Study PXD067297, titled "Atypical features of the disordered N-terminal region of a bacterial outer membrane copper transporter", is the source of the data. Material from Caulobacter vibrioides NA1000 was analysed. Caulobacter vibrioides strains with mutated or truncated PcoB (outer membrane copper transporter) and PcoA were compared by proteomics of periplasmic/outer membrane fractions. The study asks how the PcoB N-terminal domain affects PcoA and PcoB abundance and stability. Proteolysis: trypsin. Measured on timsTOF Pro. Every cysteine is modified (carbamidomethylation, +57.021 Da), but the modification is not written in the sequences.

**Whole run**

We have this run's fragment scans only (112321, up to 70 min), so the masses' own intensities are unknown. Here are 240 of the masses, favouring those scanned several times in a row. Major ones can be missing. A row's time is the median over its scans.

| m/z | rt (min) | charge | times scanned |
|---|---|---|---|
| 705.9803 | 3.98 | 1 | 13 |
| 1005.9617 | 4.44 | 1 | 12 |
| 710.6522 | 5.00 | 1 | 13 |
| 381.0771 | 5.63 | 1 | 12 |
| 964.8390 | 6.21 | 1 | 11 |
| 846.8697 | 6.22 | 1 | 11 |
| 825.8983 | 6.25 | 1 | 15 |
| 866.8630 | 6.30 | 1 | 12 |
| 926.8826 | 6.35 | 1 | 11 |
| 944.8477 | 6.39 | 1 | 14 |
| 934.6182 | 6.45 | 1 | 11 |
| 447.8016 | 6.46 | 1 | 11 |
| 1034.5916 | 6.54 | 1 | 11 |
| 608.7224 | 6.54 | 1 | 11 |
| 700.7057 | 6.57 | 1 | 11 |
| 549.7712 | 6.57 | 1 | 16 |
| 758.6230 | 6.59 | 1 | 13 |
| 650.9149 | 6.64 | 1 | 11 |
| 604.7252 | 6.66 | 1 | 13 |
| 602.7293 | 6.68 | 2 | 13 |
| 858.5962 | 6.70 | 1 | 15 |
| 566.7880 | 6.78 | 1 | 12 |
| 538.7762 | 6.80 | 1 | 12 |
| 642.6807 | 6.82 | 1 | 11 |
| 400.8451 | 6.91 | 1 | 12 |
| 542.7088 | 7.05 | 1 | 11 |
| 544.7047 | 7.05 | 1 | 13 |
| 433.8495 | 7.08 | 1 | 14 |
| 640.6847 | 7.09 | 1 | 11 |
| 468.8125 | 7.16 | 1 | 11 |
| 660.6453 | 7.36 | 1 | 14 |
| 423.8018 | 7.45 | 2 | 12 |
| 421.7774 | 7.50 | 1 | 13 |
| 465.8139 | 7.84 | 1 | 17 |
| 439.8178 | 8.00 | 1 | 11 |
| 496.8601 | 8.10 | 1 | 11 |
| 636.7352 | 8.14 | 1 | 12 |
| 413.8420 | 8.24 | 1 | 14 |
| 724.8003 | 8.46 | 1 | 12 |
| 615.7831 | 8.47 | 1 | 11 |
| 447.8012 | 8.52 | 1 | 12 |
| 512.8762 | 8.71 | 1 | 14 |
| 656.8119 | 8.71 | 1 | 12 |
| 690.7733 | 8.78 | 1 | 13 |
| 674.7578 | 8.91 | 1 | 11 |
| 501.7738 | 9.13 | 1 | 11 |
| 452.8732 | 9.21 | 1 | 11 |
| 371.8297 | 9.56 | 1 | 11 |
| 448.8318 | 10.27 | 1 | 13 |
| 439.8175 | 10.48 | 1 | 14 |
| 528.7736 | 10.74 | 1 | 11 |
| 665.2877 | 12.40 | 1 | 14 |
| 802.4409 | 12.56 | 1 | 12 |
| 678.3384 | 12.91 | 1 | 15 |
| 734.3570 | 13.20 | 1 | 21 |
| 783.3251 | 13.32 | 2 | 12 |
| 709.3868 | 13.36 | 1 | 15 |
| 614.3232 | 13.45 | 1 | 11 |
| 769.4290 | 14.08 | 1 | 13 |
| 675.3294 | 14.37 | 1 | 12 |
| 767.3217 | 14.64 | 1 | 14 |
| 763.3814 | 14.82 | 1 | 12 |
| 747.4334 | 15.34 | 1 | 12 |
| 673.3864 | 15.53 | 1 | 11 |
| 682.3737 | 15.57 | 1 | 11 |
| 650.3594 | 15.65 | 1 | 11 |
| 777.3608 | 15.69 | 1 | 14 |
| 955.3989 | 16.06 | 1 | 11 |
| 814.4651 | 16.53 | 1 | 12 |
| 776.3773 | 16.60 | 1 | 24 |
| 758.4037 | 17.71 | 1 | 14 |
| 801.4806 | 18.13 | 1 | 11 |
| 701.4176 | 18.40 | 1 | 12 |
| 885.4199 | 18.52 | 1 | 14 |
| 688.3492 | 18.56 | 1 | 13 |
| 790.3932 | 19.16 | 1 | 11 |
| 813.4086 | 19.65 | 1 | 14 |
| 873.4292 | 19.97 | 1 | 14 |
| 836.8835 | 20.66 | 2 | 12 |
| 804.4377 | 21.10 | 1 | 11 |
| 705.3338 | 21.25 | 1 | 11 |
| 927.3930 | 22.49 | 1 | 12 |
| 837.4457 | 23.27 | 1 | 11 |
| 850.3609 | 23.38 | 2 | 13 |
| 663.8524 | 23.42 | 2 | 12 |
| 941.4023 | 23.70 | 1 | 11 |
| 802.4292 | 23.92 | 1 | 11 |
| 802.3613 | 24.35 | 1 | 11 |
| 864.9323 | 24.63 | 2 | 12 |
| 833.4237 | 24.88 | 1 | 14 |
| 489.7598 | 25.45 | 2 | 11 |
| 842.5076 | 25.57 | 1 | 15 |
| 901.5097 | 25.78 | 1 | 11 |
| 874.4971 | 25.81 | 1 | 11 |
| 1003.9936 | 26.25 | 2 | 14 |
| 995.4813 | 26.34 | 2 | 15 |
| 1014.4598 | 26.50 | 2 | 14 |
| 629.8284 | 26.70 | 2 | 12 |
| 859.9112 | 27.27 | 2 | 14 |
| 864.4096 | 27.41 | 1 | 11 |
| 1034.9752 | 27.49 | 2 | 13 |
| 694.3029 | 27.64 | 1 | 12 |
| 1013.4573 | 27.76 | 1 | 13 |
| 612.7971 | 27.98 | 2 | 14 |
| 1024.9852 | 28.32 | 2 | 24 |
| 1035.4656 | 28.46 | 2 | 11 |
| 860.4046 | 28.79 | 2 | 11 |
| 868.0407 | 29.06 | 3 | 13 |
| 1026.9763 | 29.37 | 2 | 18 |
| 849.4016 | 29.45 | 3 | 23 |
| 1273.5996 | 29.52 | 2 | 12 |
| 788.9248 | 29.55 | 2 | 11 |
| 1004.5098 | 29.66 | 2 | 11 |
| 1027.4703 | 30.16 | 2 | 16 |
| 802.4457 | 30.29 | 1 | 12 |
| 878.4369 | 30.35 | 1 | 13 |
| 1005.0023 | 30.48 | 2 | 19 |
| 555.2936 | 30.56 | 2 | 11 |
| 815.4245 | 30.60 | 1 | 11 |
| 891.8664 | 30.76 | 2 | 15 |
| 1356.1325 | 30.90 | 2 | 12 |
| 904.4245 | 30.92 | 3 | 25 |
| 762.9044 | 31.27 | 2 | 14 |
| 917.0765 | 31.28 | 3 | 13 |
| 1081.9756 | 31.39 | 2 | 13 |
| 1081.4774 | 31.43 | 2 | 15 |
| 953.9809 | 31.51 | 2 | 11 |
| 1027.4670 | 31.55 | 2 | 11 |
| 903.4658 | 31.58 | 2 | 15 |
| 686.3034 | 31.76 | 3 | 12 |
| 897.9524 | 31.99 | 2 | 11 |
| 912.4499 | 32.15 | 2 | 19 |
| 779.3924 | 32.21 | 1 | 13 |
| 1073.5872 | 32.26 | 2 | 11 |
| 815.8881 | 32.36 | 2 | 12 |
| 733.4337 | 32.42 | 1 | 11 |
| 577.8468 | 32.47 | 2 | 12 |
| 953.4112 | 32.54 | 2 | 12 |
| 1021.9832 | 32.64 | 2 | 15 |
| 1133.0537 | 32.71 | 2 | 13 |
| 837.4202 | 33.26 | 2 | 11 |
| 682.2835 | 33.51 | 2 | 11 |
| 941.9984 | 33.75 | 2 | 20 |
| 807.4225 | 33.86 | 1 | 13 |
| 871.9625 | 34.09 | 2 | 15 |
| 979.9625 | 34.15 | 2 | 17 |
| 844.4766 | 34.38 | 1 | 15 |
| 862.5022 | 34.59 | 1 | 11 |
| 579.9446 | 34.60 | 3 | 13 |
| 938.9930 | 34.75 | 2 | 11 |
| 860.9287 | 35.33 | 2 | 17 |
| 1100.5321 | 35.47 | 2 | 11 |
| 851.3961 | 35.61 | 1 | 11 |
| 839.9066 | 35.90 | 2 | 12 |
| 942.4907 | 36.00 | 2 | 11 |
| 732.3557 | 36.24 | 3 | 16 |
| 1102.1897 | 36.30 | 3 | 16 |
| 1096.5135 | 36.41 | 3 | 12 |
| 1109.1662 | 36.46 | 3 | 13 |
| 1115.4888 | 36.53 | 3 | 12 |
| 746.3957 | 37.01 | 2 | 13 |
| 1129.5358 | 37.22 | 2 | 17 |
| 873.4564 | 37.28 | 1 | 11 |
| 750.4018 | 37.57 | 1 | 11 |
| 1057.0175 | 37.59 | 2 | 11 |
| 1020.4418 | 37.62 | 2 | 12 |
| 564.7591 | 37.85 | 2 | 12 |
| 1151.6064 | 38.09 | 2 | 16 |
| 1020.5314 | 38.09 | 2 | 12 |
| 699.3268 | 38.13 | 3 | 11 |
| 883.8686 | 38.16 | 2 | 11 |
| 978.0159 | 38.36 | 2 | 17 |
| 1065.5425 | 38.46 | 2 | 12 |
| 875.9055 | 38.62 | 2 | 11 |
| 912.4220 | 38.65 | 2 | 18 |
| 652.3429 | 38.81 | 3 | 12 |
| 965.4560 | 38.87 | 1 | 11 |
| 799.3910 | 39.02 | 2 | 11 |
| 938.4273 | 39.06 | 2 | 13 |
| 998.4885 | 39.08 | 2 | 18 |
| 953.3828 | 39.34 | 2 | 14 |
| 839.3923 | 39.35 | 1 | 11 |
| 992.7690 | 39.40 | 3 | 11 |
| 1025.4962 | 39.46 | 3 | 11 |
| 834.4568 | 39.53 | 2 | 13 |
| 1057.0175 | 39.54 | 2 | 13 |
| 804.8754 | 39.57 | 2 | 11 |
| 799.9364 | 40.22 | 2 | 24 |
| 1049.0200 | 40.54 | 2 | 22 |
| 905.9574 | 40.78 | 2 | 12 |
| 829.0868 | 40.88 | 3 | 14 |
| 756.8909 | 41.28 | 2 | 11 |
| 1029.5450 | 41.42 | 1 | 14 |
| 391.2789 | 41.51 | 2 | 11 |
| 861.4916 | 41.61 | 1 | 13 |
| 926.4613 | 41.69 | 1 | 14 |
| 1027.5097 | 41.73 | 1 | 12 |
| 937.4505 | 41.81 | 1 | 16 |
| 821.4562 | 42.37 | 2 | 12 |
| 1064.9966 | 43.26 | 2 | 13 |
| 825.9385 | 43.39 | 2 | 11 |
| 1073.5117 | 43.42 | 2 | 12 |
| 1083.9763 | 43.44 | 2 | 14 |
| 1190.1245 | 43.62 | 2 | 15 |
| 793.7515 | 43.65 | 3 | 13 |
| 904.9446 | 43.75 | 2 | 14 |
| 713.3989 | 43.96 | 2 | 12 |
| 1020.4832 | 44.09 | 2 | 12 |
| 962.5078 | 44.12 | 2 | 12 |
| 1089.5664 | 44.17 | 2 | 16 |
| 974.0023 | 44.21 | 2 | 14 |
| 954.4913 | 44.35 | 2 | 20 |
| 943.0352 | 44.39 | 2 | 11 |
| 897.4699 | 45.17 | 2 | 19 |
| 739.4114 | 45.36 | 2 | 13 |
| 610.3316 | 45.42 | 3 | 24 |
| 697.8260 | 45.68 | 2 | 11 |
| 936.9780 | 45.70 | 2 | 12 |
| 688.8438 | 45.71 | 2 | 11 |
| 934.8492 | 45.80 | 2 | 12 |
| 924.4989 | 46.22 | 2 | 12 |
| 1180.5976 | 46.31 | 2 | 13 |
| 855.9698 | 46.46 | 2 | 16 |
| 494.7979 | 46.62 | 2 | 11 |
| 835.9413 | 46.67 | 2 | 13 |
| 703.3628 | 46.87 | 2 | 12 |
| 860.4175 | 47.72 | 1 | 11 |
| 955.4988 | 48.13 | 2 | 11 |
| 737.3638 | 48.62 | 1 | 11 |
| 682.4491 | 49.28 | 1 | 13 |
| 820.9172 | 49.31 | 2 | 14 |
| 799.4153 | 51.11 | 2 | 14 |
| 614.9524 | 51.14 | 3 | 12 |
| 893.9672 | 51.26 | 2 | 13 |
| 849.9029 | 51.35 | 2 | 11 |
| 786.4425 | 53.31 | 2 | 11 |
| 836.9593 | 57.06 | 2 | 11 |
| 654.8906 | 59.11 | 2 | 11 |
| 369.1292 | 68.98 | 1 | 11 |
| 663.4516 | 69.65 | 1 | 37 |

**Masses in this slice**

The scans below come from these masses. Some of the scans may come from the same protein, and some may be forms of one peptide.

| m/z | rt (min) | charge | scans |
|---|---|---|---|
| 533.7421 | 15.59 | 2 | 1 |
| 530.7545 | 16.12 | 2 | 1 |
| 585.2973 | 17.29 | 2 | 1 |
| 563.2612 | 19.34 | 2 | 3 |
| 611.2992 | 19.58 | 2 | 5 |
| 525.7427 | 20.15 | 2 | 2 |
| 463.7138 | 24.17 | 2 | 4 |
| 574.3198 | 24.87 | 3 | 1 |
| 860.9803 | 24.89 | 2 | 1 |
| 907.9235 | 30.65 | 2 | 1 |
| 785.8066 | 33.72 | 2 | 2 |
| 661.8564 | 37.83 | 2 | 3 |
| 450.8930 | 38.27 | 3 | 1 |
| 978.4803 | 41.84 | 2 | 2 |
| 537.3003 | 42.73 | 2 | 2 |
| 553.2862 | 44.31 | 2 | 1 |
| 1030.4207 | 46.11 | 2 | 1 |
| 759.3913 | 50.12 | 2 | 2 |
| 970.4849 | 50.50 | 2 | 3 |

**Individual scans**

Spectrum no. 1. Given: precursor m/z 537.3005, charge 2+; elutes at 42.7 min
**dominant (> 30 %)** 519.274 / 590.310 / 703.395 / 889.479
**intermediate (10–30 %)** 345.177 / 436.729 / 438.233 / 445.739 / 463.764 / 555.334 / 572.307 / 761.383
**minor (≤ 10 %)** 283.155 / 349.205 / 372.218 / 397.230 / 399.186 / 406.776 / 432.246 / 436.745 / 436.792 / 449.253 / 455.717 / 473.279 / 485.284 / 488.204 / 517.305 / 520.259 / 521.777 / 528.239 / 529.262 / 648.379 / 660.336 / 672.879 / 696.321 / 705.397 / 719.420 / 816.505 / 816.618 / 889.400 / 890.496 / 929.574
Peptide: ALWLASDLGK
Certainty: 99%
Also possible: none
Protein: Enoyl-[acyl-carrier-protein] reductase [NADH] (fabI, A0A0H3CEH0)
Interpreted peaks: 432.246 is y4, 519.274 is y5 +S, 590.310 is y6 +A, 703.395 is y7 +L, 889.479 is y8 +W, 555.334 is b5, 572.307 is y6-H2O, 436.729 is y8-NH3++

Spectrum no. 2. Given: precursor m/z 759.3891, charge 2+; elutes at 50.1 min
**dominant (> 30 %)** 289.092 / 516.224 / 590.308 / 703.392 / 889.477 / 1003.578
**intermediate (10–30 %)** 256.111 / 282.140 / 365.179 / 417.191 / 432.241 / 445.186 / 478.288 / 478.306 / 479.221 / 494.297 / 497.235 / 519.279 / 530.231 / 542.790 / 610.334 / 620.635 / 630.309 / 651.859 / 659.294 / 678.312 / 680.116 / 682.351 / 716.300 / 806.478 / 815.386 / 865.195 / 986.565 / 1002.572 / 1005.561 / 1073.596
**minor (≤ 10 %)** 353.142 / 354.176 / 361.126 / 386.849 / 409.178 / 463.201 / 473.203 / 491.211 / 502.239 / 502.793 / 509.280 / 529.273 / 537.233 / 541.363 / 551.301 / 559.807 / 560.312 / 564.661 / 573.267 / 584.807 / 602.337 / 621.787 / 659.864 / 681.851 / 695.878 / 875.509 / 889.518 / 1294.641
Relative to scan 1, the neutral mass is about 444.18 Da heavier. Recurring here: that scan's y4, y5, y6, y7 and y8.
Peptide: GVAGCALWLASDLGK
Certainty: 99%
Also possible: none
Protein: Enoyl-[acyl-carrier-protein] reductase [NADH] (fabI, A0A0H3CEH0)
Interpreted peaks: 432.241 is y4, 519.279 is y5 +S, 590.308 is y6 +A, 703.392 is y7 +L, 889.477 is y8 +W, 1002.572 is y9 +L, 1073.596 is y10 +A, 445.186 is b5, 516.224 is b6 +A, 815.386 is b8 +LW, 417.191 is a5

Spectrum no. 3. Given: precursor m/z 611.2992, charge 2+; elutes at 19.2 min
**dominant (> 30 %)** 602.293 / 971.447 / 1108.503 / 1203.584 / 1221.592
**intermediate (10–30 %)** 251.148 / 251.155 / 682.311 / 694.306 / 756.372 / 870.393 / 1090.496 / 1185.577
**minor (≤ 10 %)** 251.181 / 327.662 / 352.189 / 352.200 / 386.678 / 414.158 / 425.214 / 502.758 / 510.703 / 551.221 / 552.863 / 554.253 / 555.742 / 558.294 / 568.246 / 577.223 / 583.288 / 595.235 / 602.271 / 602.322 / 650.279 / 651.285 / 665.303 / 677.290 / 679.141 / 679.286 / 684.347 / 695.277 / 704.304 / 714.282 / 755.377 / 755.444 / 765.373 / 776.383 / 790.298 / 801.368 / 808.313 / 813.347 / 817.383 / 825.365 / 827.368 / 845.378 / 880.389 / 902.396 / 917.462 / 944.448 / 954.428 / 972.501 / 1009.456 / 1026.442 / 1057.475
Peptide: LHTDSQYVMK
Certainty: 99%
Also possible: none
Protein: Ribonuclease H (rnhA, B8H4W7)
Interpreted peaks: 755.377 is y6, 870.393 is y7 +D, 971.447 is y8 +T, 1108.503 is y9 +H, 251.148 is b2 +LH, 352.200 is b3 +T, 554.253 is b5 +DS, 682.311 is b6 +Q, 845.378 is b7 +Y, 944.448 is b8 +V, 954.428 is y8-NH3, 1090.496 is y9-H2O, 827.368 is b7-H2O, 1057.475 is b9-H2O, 817.383 is a7, 602.293 is p-H2O++, 1221.592 is p

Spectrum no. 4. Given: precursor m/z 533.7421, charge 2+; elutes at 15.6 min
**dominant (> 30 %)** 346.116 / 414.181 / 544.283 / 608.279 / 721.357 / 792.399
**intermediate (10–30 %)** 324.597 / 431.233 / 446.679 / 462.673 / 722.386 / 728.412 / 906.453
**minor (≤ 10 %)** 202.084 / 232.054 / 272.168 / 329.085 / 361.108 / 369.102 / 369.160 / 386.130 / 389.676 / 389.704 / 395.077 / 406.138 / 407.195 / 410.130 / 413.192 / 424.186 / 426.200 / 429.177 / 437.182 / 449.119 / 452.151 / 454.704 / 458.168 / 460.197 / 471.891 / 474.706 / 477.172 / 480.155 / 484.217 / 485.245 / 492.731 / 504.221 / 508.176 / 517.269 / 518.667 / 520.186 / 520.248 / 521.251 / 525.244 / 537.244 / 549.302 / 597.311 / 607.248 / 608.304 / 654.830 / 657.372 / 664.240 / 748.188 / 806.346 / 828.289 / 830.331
Peptide: CNAISAGAM(+15.99)R
Certainty: 99%
Also possible: none
Protein: Enoyl-[acyl-carrier-protein] reductase [NADH] (fabI, A0A0H3CEH0)
Interpreted peaks: 521.251 is y5, 608.279 is y6 +S, 721.357 is y7 +I, 792.399 is y8 +A, 906.453 is y9 +N, 346.116 is b3 +CNA, 504.221 is y5-NH3, 544.283 is y6-CH4SO, 329.085 is b3-NH3

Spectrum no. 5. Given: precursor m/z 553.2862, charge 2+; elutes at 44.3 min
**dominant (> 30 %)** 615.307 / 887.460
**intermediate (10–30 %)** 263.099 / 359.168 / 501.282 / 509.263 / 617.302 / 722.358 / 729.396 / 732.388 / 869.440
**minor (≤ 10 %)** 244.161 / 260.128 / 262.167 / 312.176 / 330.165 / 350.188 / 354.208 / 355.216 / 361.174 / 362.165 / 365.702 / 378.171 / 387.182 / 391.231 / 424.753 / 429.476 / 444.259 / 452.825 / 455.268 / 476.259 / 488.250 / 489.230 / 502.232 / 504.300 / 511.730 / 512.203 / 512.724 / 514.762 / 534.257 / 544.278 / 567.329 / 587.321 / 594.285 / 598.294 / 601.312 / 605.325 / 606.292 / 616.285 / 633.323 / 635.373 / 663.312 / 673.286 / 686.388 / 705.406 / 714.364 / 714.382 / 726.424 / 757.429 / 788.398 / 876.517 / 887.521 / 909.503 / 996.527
Peptide: AFGTIDFVVH
Certainty: 60%
Also possible: something unlisted, 40%
Protein: Enoyl-[acyl-carrier-protein] reductase [NADH] (fabI, A0A0H3CEH0), if the peptide is right
Interpreted peaks: 354.208 is y3 +VVH, 501.282 is y4 +F, 729.396 is y6 +ID, 887.460 is y8 +GT, 598.294 is y5-H2O, 869.440 is y8-H2O, 359.168 is b4-H2O, 544.278 is p-H2O++, 330.165 is internal TID

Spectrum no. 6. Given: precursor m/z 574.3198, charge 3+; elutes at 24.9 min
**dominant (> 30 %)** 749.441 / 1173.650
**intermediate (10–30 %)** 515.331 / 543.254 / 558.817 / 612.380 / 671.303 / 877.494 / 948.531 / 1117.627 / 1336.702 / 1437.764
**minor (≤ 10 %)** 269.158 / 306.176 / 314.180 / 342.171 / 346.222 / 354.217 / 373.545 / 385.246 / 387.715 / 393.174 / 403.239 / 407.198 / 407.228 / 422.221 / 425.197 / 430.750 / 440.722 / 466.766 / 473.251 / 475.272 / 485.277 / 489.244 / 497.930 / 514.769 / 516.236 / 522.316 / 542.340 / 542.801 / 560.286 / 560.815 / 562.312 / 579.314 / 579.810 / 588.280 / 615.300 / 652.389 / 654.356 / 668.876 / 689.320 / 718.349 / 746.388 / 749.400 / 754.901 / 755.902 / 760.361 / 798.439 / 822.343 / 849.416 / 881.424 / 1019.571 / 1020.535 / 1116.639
Peptide: IVATYGPAAQPHAVAVR
Certainty: 99%
Also possible: none
Protein: GT1 family glyscosyl transferase (CCNA_01055, A0A0H3C5D1)
Interpreted peaks: 515.331 is y5, 652.389 is y6 +H, 749.441 is y7 +P, 877.494 is y8 +Q, 948.531 is y9 +A, 1019.571 is y10 +A, 1116.639 is y11 +P, 558.817 is y11++, 1173.650 is y12 +G, 1336.702 is y13 +Y, 1437.764 is y14 +T, 754.901 is y15++ +A, 385.246 is b4, 746.388 is y15-NH3++, 393.174 is internal ATYG

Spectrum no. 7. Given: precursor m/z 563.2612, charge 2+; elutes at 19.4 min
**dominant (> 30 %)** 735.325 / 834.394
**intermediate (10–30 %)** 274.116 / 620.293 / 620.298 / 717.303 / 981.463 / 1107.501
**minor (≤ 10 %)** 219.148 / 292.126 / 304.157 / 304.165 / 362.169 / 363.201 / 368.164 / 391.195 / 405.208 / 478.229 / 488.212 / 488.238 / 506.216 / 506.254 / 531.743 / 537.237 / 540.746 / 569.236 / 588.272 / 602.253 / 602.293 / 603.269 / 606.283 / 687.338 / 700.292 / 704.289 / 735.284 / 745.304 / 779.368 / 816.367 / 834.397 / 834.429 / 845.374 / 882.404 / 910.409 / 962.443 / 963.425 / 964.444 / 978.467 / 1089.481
Peptide: GSFVDNTTRE
Certainty: 99%
Also possible: none
Protein: Enoyl-[acyl-carrier-protein] reductase [NADH] (fabI, A0A0H3CEH0)
Interpreted peaks: 304.165 is y2 +RE, 405.208 is y3 +T, 506.254 is y4 +T, 620.298 is y5 +N, 735.325 is y6 +D, 368.164 is y6++, 834.394 is y7 +V, 981.463 is y8 +F, 292.126 is b3 +GSF, 391.195 is b4 +V, 506.216 is b5 +D, 978.467 is b9, 488.238 is y4-H2O, 602.293 is y5-H2O, 603.269 is y5-NH3, 717.303 is y6-H2O, 964.444 is y8-NH3, 274.116 is b3-H2O, 488.212 is b5-H2O, 602.253 is b6-H2O, 704.289 is b7-NH3, 363.201 is a4, 478.229 is a5, 362.169 is internal FVD

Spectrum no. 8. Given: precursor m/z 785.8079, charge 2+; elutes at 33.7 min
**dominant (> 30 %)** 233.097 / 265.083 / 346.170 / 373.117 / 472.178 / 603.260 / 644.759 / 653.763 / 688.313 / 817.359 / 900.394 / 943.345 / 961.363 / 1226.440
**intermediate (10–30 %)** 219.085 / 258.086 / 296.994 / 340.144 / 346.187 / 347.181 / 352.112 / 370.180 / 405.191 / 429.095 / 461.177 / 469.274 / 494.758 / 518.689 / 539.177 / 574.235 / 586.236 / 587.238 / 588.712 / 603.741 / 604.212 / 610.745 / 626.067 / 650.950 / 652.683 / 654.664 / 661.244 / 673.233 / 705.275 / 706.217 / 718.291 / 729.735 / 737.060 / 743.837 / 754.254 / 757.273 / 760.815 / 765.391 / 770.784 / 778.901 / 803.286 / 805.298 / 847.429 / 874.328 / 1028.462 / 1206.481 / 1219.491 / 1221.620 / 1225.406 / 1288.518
Peptide: TMIPCDVTDDASMD
Certainty: 75%
Also possible: something unlisted, 25%
Protein: Enoyl-[acyl-carrier-protein] reductase [NADH] (fabI, A0A0H3CEH0), if the peptide is right
Interpreted peaks: 265.083 is y2 +MD, 352.112 is y3 +S, 754.254 is y7, 233.097 is b2 +TM, 603.260 is b5 +IPC, 718.291 is b6 +D, 817.359 is b7 +V, 1219.491 is b11, 900.394 is b8-H2O, 1288.518 is b12-H2O, 373.117 is internal PCD

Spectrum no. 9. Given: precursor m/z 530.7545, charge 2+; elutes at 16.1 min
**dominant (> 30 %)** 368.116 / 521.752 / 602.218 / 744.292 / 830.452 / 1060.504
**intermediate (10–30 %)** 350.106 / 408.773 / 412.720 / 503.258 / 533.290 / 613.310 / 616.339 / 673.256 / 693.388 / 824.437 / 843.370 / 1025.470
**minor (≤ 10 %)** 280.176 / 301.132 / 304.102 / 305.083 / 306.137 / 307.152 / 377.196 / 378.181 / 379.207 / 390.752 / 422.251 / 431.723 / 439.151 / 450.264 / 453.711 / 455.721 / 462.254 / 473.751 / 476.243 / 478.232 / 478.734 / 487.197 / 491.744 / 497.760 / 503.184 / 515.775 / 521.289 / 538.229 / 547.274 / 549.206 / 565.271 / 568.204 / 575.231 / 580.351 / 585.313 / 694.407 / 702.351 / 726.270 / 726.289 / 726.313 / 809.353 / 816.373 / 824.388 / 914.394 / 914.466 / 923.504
Peptide: DDHYAAAVAK
Certainty: 99%
Also possible: none
Protein: prephenate dehydrogenase (CCNA_02307, A0A0H3CA35)
Interpreted peaks: 693.388 is y7, 830.452 is y8 +H, 368.116 is b3 +DDH, 602.218 is b5 +YA, 673.256 is b6 +A, 744.292 is b7 +A, 843.370 is b8 +V, 914.394 is b9 +A, 350.106 is b3-H2O, 726.289 is b7-H2O, 521.752 is p-H2O++, 1060.504 is p

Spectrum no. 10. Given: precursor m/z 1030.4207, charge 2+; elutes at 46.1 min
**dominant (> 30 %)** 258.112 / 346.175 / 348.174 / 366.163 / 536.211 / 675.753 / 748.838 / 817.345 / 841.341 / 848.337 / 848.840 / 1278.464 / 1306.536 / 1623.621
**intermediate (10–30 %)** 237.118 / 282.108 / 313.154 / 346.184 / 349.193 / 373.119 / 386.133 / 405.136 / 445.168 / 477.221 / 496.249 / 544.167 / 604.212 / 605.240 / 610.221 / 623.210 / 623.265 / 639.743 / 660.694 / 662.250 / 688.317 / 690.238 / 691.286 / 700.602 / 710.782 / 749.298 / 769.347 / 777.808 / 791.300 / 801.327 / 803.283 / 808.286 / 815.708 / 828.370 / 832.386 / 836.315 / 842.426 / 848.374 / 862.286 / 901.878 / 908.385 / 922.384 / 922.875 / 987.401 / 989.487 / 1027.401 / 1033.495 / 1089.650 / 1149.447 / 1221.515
Peptide: TMIPCDVTDDASMDAAFAE
Certainty: 70%
Also possible: something unlisted, 30%
Protein: Enoyl-[acyl-carrier-protein] reductase [NADH] (fabI, A0A0H3CEH0), if the peptide is right
Interpreted peaks: 366.163 is y3 +FAE, 623.265 is y6 +DAA, 841.341 is y8 +SM, 1027.401 is y10 +DA, 346.175 is b3 +TMI, 817.345 is b7, 1306.536 is b12, 1623.621 is b15 +MDA

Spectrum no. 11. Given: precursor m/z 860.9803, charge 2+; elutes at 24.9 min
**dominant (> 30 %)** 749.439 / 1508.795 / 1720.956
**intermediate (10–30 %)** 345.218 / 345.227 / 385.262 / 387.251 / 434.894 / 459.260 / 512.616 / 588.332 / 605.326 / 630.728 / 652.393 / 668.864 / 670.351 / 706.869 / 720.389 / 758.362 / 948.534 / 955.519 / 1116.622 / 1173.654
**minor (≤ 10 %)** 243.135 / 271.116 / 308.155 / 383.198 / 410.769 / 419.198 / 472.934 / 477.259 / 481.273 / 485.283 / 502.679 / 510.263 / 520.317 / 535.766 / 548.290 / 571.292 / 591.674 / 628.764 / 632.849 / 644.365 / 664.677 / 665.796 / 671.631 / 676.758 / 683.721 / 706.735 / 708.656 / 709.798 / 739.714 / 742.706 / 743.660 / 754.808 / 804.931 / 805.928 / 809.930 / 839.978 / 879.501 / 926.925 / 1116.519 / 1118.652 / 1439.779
The same neutral mass as scan 6, at another charge and at about the same time. Recurring here: that scan's y6, y7, y9, y11 and y12.
Peptide: IVATYGPAAQPHAVAVR
Certainty: 99%
Also possible: none
Protein: GT1 family glyscosyl transferase (CCNA_01055, A0A0H3C5D1)
Interpreted peaks: 345.227 is y3 +AVR, 652.393 is y6 +HAV, 749.439 is y7 +P, 948.534 is y9 +AQ, 1116.622 is y11 +PA, 1173.654 is y12 +G, 668.864 is y13++ +Y, 1508.795 is y15 +AT, 605.326 is b6, 1720.956 is p

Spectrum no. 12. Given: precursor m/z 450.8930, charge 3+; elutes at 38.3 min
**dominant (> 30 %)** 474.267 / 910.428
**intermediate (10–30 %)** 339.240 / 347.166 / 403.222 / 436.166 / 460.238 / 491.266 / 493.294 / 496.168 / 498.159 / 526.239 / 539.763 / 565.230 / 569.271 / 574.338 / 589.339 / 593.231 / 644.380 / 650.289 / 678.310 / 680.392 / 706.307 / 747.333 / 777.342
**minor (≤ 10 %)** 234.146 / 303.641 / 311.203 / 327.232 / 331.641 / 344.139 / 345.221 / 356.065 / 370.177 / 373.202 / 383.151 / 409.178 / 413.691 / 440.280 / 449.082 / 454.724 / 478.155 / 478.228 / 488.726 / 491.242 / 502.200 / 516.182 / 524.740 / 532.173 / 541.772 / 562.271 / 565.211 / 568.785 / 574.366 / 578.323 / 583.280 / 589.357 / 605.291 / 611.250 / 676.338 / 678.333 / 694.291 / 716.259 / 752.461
Peptide: unknown

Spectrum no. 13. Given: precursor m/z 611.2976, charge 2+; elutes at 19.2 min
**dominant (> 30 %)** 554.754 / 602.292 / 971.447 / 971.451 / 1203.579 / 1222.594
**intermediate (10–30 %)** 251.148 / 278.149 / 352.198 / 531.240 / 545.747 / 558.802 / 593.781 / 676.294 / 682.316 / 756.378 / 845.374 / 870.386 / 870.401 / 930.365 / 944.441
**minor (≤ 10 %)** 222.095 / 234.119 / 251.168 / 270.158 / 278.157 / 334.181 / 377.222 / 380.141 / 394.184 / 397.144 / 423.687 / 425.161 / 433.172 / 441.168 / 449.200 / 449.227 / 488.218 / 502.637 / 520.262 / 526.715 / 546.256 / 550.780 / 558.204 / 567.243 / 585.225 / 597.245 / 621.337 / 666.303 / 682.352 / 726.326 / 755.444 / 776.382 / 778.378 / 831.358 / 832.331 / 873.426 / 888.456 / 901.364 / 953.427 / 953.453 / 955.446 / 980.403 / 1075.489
The same precursor as scan 3 and at about the same time. Shared peaks include that scan's b2, b3, b6, b7, b8, y7 and y8.
Peptide: LHTDSQYVMK
Certainty: 99%
Also possible: none
Protein: Ribonuclease H (rnhA, B8H4W7)
Interpreted peaks: 278.157 is y2 +MK, 377.222 is y3 +V, 870.401 is y7, 971.451 is y8 +T, 554.754 is y9++ +H, 251.148 is b2 +LH, 352.198 is b3 +T, 682.316 is b6 +DSQ, 845.374 is b7 +Y, 944.441 is b8 +V, 1075.489 is b9 +M, 545.747 is y9-H2O++, 602.292 is p-H2O++

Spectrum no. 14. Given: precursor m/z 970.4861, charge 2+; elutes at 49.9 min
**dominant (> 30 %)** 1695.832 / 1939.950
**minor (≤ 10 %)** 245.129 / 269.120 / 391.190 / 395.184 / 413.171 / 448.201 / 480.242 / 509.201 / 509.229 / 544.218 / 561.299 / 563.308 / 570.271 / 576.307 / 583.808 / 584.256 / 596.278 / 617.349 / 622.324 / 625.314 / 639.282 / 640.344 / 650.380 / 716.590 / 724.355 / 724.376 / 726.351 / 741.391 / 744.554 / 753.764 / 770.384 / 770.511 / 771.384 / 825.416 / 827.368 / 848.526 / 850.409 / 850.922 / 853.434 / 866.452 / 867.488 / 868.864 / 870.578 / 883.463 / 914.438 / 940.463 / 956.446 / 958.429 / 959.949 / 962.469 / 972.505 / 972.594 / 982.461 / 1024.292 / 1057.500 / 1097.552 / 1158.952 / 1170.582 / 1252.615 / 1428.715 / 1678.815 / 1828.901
Peptide: LMPNGGSLITMTYLGSER
Certainty: 50%
Also possible: IMPNGGSLITMTYLGSER, 50%
Protein: Enoyl-[acyl-carrier-protein] reductase [NADH] (fabI, A0A0H3CEH0)
Interpreted peaks (first sequence): 391.190 is y3 +SER, 561.299 is y5 +LG, 724.355 is y6 +Y, 825.416 is y7 +T, 956.446 is y8 +M, 1057.500 is y9 +T, 1170.582 is y10 +I, 1695.832 is y16, 245.129 is b2 +LM, 570.271 is b6, 770.384 is b8 +SL, 883.463 is b9 +I, 1678.815 is y16-NH3, 639.282 is b7-H2O, 866.452 is b9-NH3, 1097.552 is b11-H2O, 1939.950 is p

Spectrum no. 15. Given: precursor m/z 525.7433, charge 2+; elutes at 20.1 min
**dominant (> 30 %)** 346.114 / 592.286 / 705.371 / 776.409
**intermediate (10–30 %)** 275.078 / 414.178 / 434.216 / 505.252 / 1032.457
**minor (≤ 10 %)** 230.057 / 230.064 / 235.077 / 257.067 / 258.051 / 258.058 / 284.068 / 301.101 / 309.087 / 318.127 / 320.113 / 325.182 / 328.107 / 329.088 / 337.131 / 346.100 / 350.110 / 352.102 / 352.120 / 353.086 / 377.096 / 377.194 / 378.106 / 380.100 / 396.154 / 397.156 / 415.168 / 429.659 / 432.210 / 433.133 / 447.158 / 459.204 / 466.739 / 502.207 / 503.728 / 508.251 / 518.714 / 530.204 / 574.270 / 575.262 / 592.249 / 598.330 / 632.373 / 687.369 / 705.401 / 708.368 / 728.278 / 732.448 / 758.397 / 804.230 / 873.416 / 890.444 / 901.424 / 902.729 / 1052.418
Relative to scan 4, this peptide measures about 16.00 Da lighter. Shared peaks include that scan's b3. Moved by the same mass: scan 4's y5 to 505.252, y6 to 592.286, y7 to 705.371, y8 to 776.409, y9 to 890.444.
Peptide: CNAISAGAMR
Certainty: 99%
Also possible: none
Protein: Enoyl-[acyl-carrier-protein] reductase [NADH] (fabI, A0A0H3CEH0)
Interpreted peaks: 377.194 is y3 +AMR, 434.216 is y4 +G, 505.252 is y5 +A, 592.286 is y6 +S, 705.371 is y7 +I, 776.409 is y8 +A, 890.444 is y9 +N, 275.078 is b2 +CN, 346.114 is b3 +A, 459.204 is b4 +I, 574.270 is y6-H2O, 575.262 is y6-NH3, 687.369 is y7-H2O, 758.397 is y8-H2O, 873.416 is y9-NH3, 257.067 is b2-H2O, 258.051 is b2-NH3, 328.107 is b3-H2O, 329.088 is b3-NH3, 318.127 is a3

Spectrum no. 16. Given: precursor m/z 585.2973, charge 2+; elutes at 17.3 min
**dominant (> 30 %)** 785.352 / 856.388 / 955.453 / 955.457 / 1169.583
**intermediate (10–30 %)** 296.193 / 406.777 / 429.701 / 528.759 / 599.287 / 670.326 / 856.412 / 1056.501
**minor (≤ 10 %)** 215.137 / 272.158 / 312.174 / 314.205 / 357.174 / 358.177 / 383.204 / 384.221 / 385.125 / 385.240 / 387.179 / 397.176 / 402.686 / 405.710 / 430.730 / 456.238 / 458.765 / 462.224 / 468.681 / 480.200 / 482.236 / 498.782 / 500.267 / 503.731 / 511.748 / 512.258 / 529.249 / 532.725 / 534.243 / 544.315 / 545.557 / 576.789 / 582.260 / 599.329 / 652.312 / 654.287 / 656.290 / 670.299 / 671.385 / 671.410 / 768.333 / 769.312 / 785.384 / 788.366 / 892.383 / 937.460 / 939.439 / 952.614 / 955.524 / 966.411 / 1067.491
Peptide: ITVADASEAHR
Certainty: 99%
Also possible: none
Protein: prephenate dehydrogenase (CCNA_02307, A0A0H3CA35)
Interpreted peaks: 312.174 is y2 +HR, 512.258 is y4 +EA, 599.287 is y5 +S, 670.326 is y6 +A, 785.352 is y7 +D, 856.388 is y8 +A, 955.457 is y9 +V, 1056.501 is y10 +T, 528.759 is y10++, 215.137 is b2 +IT, 314.205 is b3 +V, 385.240 is b4 +A, 500.267 is b5 +D, 582.260 is y5-NH3, 652.312 is y6-H2O, 768.333 is y7-NH3, 937.460 is y9-H2O, 296.193 is b3-H2O, 576.789 is p-NH3++, 1169.583 is p, 272.158 is internal TVA, 357.174 is internal VADA

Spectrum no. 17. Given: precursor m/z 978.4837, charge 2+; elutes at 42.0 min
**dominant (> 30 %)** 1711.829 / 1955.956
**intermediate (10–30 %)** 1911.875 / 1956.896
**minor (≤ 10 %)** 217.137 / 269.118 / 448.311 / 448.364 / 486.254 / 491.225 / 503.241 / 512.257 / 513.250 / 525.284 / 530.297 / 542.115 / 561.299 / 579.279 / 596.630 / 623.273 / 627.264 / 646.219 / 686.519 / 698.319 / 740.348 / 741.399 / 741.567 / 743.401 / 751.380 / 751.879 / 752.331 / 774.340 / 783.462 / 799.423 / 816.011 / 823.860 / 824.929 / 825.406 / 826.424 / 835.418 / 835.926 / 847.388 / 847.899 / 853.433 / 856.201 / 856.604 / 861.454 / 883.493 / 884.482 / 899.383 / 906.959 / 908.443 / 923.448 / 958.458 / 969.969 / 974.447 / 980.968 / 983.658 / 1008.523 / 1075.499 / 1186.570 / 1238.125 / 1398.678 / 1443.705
Peptide: LMPNGGSLITM(+15.99)TYLGSER
Certainty: 45%
Also possible: IMPNGGSLITM(+15.99)TYLGSER, 45%
Protein: Enoyl-[acyl-carrier-protein] reductase [NADH] (fabI, A0A0H3CEH0)
Interpreted peaks (first sequence): 561.299 is y5, 825.406 is y7 +TY, 1186.570 is y10 +ITM(+15.99), 1443.705 is y13 +GSL, 1711.829 is y16 +PNG, 513.250 is b5, 908.443 is y8-CH4SO, 847.899 is y16-NH3++, 217.137 is a2, 969.969 is p-NH3++, 1955.956 is p

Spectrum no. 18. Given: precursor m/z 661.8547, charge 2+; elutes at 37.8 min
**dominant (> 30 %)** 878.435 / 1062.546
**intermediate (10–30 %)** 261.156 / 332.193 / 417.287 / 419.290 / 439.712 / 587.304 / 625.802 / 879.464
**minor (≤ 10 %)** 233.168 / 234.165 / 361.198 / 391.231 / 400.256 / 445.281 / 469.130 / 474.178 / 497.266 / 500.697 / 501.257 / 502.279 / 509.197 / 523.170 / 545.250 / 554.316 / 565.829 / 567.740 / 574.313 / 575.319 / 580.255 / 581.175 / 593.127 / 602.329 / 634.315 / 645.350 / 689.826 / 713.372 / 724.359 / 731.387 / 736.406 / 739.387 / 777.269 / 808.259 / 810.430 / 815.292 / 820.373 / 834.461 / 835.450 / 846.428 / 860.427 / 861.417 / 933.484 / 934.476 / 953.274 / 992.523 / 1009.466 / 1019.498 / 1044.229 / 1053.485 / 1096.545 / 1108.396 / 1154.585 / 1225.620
Peptide: IFAIPGHPIAGTE
Certainty: 75%
Also possible: something unlisted, 25%
Protein: prephenate dehydrogenase (CCNA_02307, A0A0H3CA35), if the peptide is right
Interpreted peaks: 587.304 is y6, 724.359 is y7 +H, 878.435 is y9 +PG, 439.712 is y9++, 1062.546 is y11 +AI, 261.156 is b2 +IF, 332.193 is b3 +A, 445.281 is b4 +I, 736.406 is b7 +PGH, 860.427 is y9-H2O, 233.168 is a2

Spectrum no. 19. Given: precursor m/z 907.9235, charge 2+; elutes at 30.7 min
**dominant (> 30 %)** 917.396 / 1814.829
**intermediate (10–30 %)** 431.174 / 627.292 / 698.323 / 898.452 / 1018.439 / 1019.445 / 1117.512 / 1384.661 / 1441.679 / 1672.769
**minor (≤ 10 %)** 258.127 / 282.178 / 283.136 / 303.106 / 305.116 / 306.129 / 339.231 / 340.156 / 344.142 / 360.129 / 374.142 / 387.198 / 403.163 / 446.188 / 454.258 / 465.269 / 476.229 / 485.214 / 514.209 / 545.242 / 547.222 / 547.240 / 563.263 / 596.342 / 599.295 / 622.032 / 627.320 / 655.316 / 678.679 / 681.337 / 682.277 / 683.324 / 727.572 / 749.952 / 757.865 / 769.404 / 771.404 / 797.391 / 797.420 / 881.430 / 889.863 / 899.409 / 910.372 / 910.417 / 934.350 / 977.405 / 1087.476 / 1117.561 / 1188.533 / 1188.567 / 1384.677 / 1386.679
Peptide: AACAGPVAVTPLCCPDR
Certainty: 99%
Also possible: none
Protein: GT1 family glyscosyl transferase (CCNA_01055, A0A0H3C5D1)
Interpreted peaks: 387.198 is y3 +PDR, 547.222 is y4 +C, 917.396 is y7 +PLC, 1018.439 is y8 +T, 1117.512 is y9 +V, 1188.533 is y10 +A, 1384.677 is y12 +PV, 1441.679 is y13 +G, 1672.769 is y15 +CA, 303.106 is b3 +AAC, 374.142 is b4 +A, 431.174 is b5 +G, 627.292 is b7 +PV, 698.323 is b8 +A, 797.391 is b9 +V, 898.452 is b10 +T, 599.295 is a7, 769.404 is a9, 899.409 is p-NH3++, 1814.829 is p, 1019.445 is y8 M+1

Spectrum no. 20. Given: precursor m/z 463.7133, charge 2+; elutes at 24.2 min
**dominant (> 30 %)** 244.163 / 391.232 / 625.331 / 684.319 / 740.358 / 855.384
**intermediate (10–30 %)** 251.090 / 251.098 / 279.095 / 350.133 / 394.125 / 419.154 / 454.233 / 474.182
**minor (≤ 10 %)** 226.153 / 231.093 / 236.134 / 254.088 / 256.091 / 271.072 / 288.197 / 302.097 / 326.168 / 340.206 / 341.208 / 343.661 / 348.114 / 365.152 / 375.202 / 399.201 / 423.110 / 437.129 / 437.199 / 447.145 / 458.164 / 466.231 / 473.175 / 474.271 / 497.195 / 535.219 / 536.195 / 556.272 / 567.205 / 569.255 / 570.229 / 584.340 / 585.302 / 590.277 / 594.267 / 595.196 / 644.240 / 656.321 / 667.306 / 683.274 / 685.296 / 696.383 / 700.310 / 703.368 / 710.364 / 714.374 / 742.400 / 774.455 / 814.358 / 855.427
Peptide: ADDYAFPK
Certainty: 99%
Also possible: none
Protein: Enoyl-[acyl-carrier-protein] reductase [NADH] (fabI, A0A0H3CEH0)
Interpreted peaks: 244.163 is y2 +PK, 391.232 is y3 +F, 625.331 is y5 +YA, 740.358 is y6 +D, 855.384 is y7 +D, 302.097 is b3 +ADD, 536.195 is b5 +YA, 226.153 is y2-H2O, 447.145 is b4-H2O, 279.095 is internal DY, 350.133 is internal DYA, 394.125 is internal DDY

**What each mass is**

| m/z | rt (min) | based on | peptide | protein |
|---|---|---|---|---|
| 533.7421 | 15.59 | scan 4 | CNAISAGAM(+15.99)R | fabI |
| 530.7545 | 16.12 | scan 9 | DDHYAAAVAK | prephenate dehydrogenase (A0A0H3CA35) |
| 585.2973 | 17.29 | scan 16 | ITVADASEAHR | prephenate dehydrogenase (A0A0H3CA35) |
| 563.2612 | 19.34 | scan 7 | GSFVDNTTRE | fabI |
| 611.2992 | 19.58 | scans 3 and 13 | LHTDSQYVMK | rnhA |
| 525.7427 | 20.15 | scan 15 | CNAISAGAMR | fabI |
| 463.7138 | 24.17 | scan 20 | ADDYAFPK | fabI |
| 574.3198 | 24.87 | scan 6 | IVATYGPAAQPHAVAVR | GT1 family glyscosyl transferase (A0A0H3C5D1) |
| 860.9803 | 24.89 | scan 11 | IVATYGPAAQPHAVAVR | GT1 family glyscosyl transferase (A0A0H3C5D1) |
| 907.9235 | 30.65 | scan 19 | AACAGPVAVTPLCCPDR | GT1 family glyscosyl transferase (A0A0H3C5D1) |
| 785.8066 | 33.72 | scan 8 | TMIPCDVTDDASMD (uncertain) | fabI, if the peptide is right |
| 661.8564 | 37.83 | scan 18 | IFAIPGHPIAGTE (uncertain) | prephenate dehydrogenase (A0A0H3CA35), if the peptide is right |
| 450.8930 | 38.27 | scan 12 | no label | - |
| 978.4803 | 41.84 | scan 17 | LMPNGGSLITM(+15.99)TYLGSER (I or L uncertain) | fabI |
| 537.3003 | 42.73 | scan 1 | ALWLASDLGK | fabI |
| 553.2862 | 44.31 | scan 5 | AFGTIDFVVH (uncertain) | fabI, if the peptide is right |
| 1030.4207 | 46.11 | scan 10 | TMIPCDVTDDASMDAAFAE (uncertain) | fabI, if the peptide is right |
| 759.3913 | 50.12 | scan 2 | GVAGCALWLASDLGK | fabI |
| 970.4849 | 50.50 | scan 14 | LMPNGGSLITMTYLGSER (I or L uncertain) | fabI |

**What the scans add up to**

- Scans 1, 2, 4, 7, 14, 15, 17 and 20: 6 peptides of Enoyl-[acyl-carrier-protein] reductase [NADH] (fabI, A0A0H3CEH0). These scans cover residues 2-9, 111-120, 143-160, 193-202 and 233-247 of its 271 residues. Scans 5, 8 and 10 may belong here too.
- Scans 6, 11 and 19: 2 peptides of GT1 family glyscosyl transferase (CCNA_01055, A0A0H3C5D1). These scans cover residues 127-143 and 183-199 of its 434 residues.
- Scans 9 and 16: 2 peptides of prephenate dehydrogenase (CCNA_02307, A0A0H3CA35). These scans cover residues 36-46 and 158-167 of its 312 residues. Scan 18 may belong here too.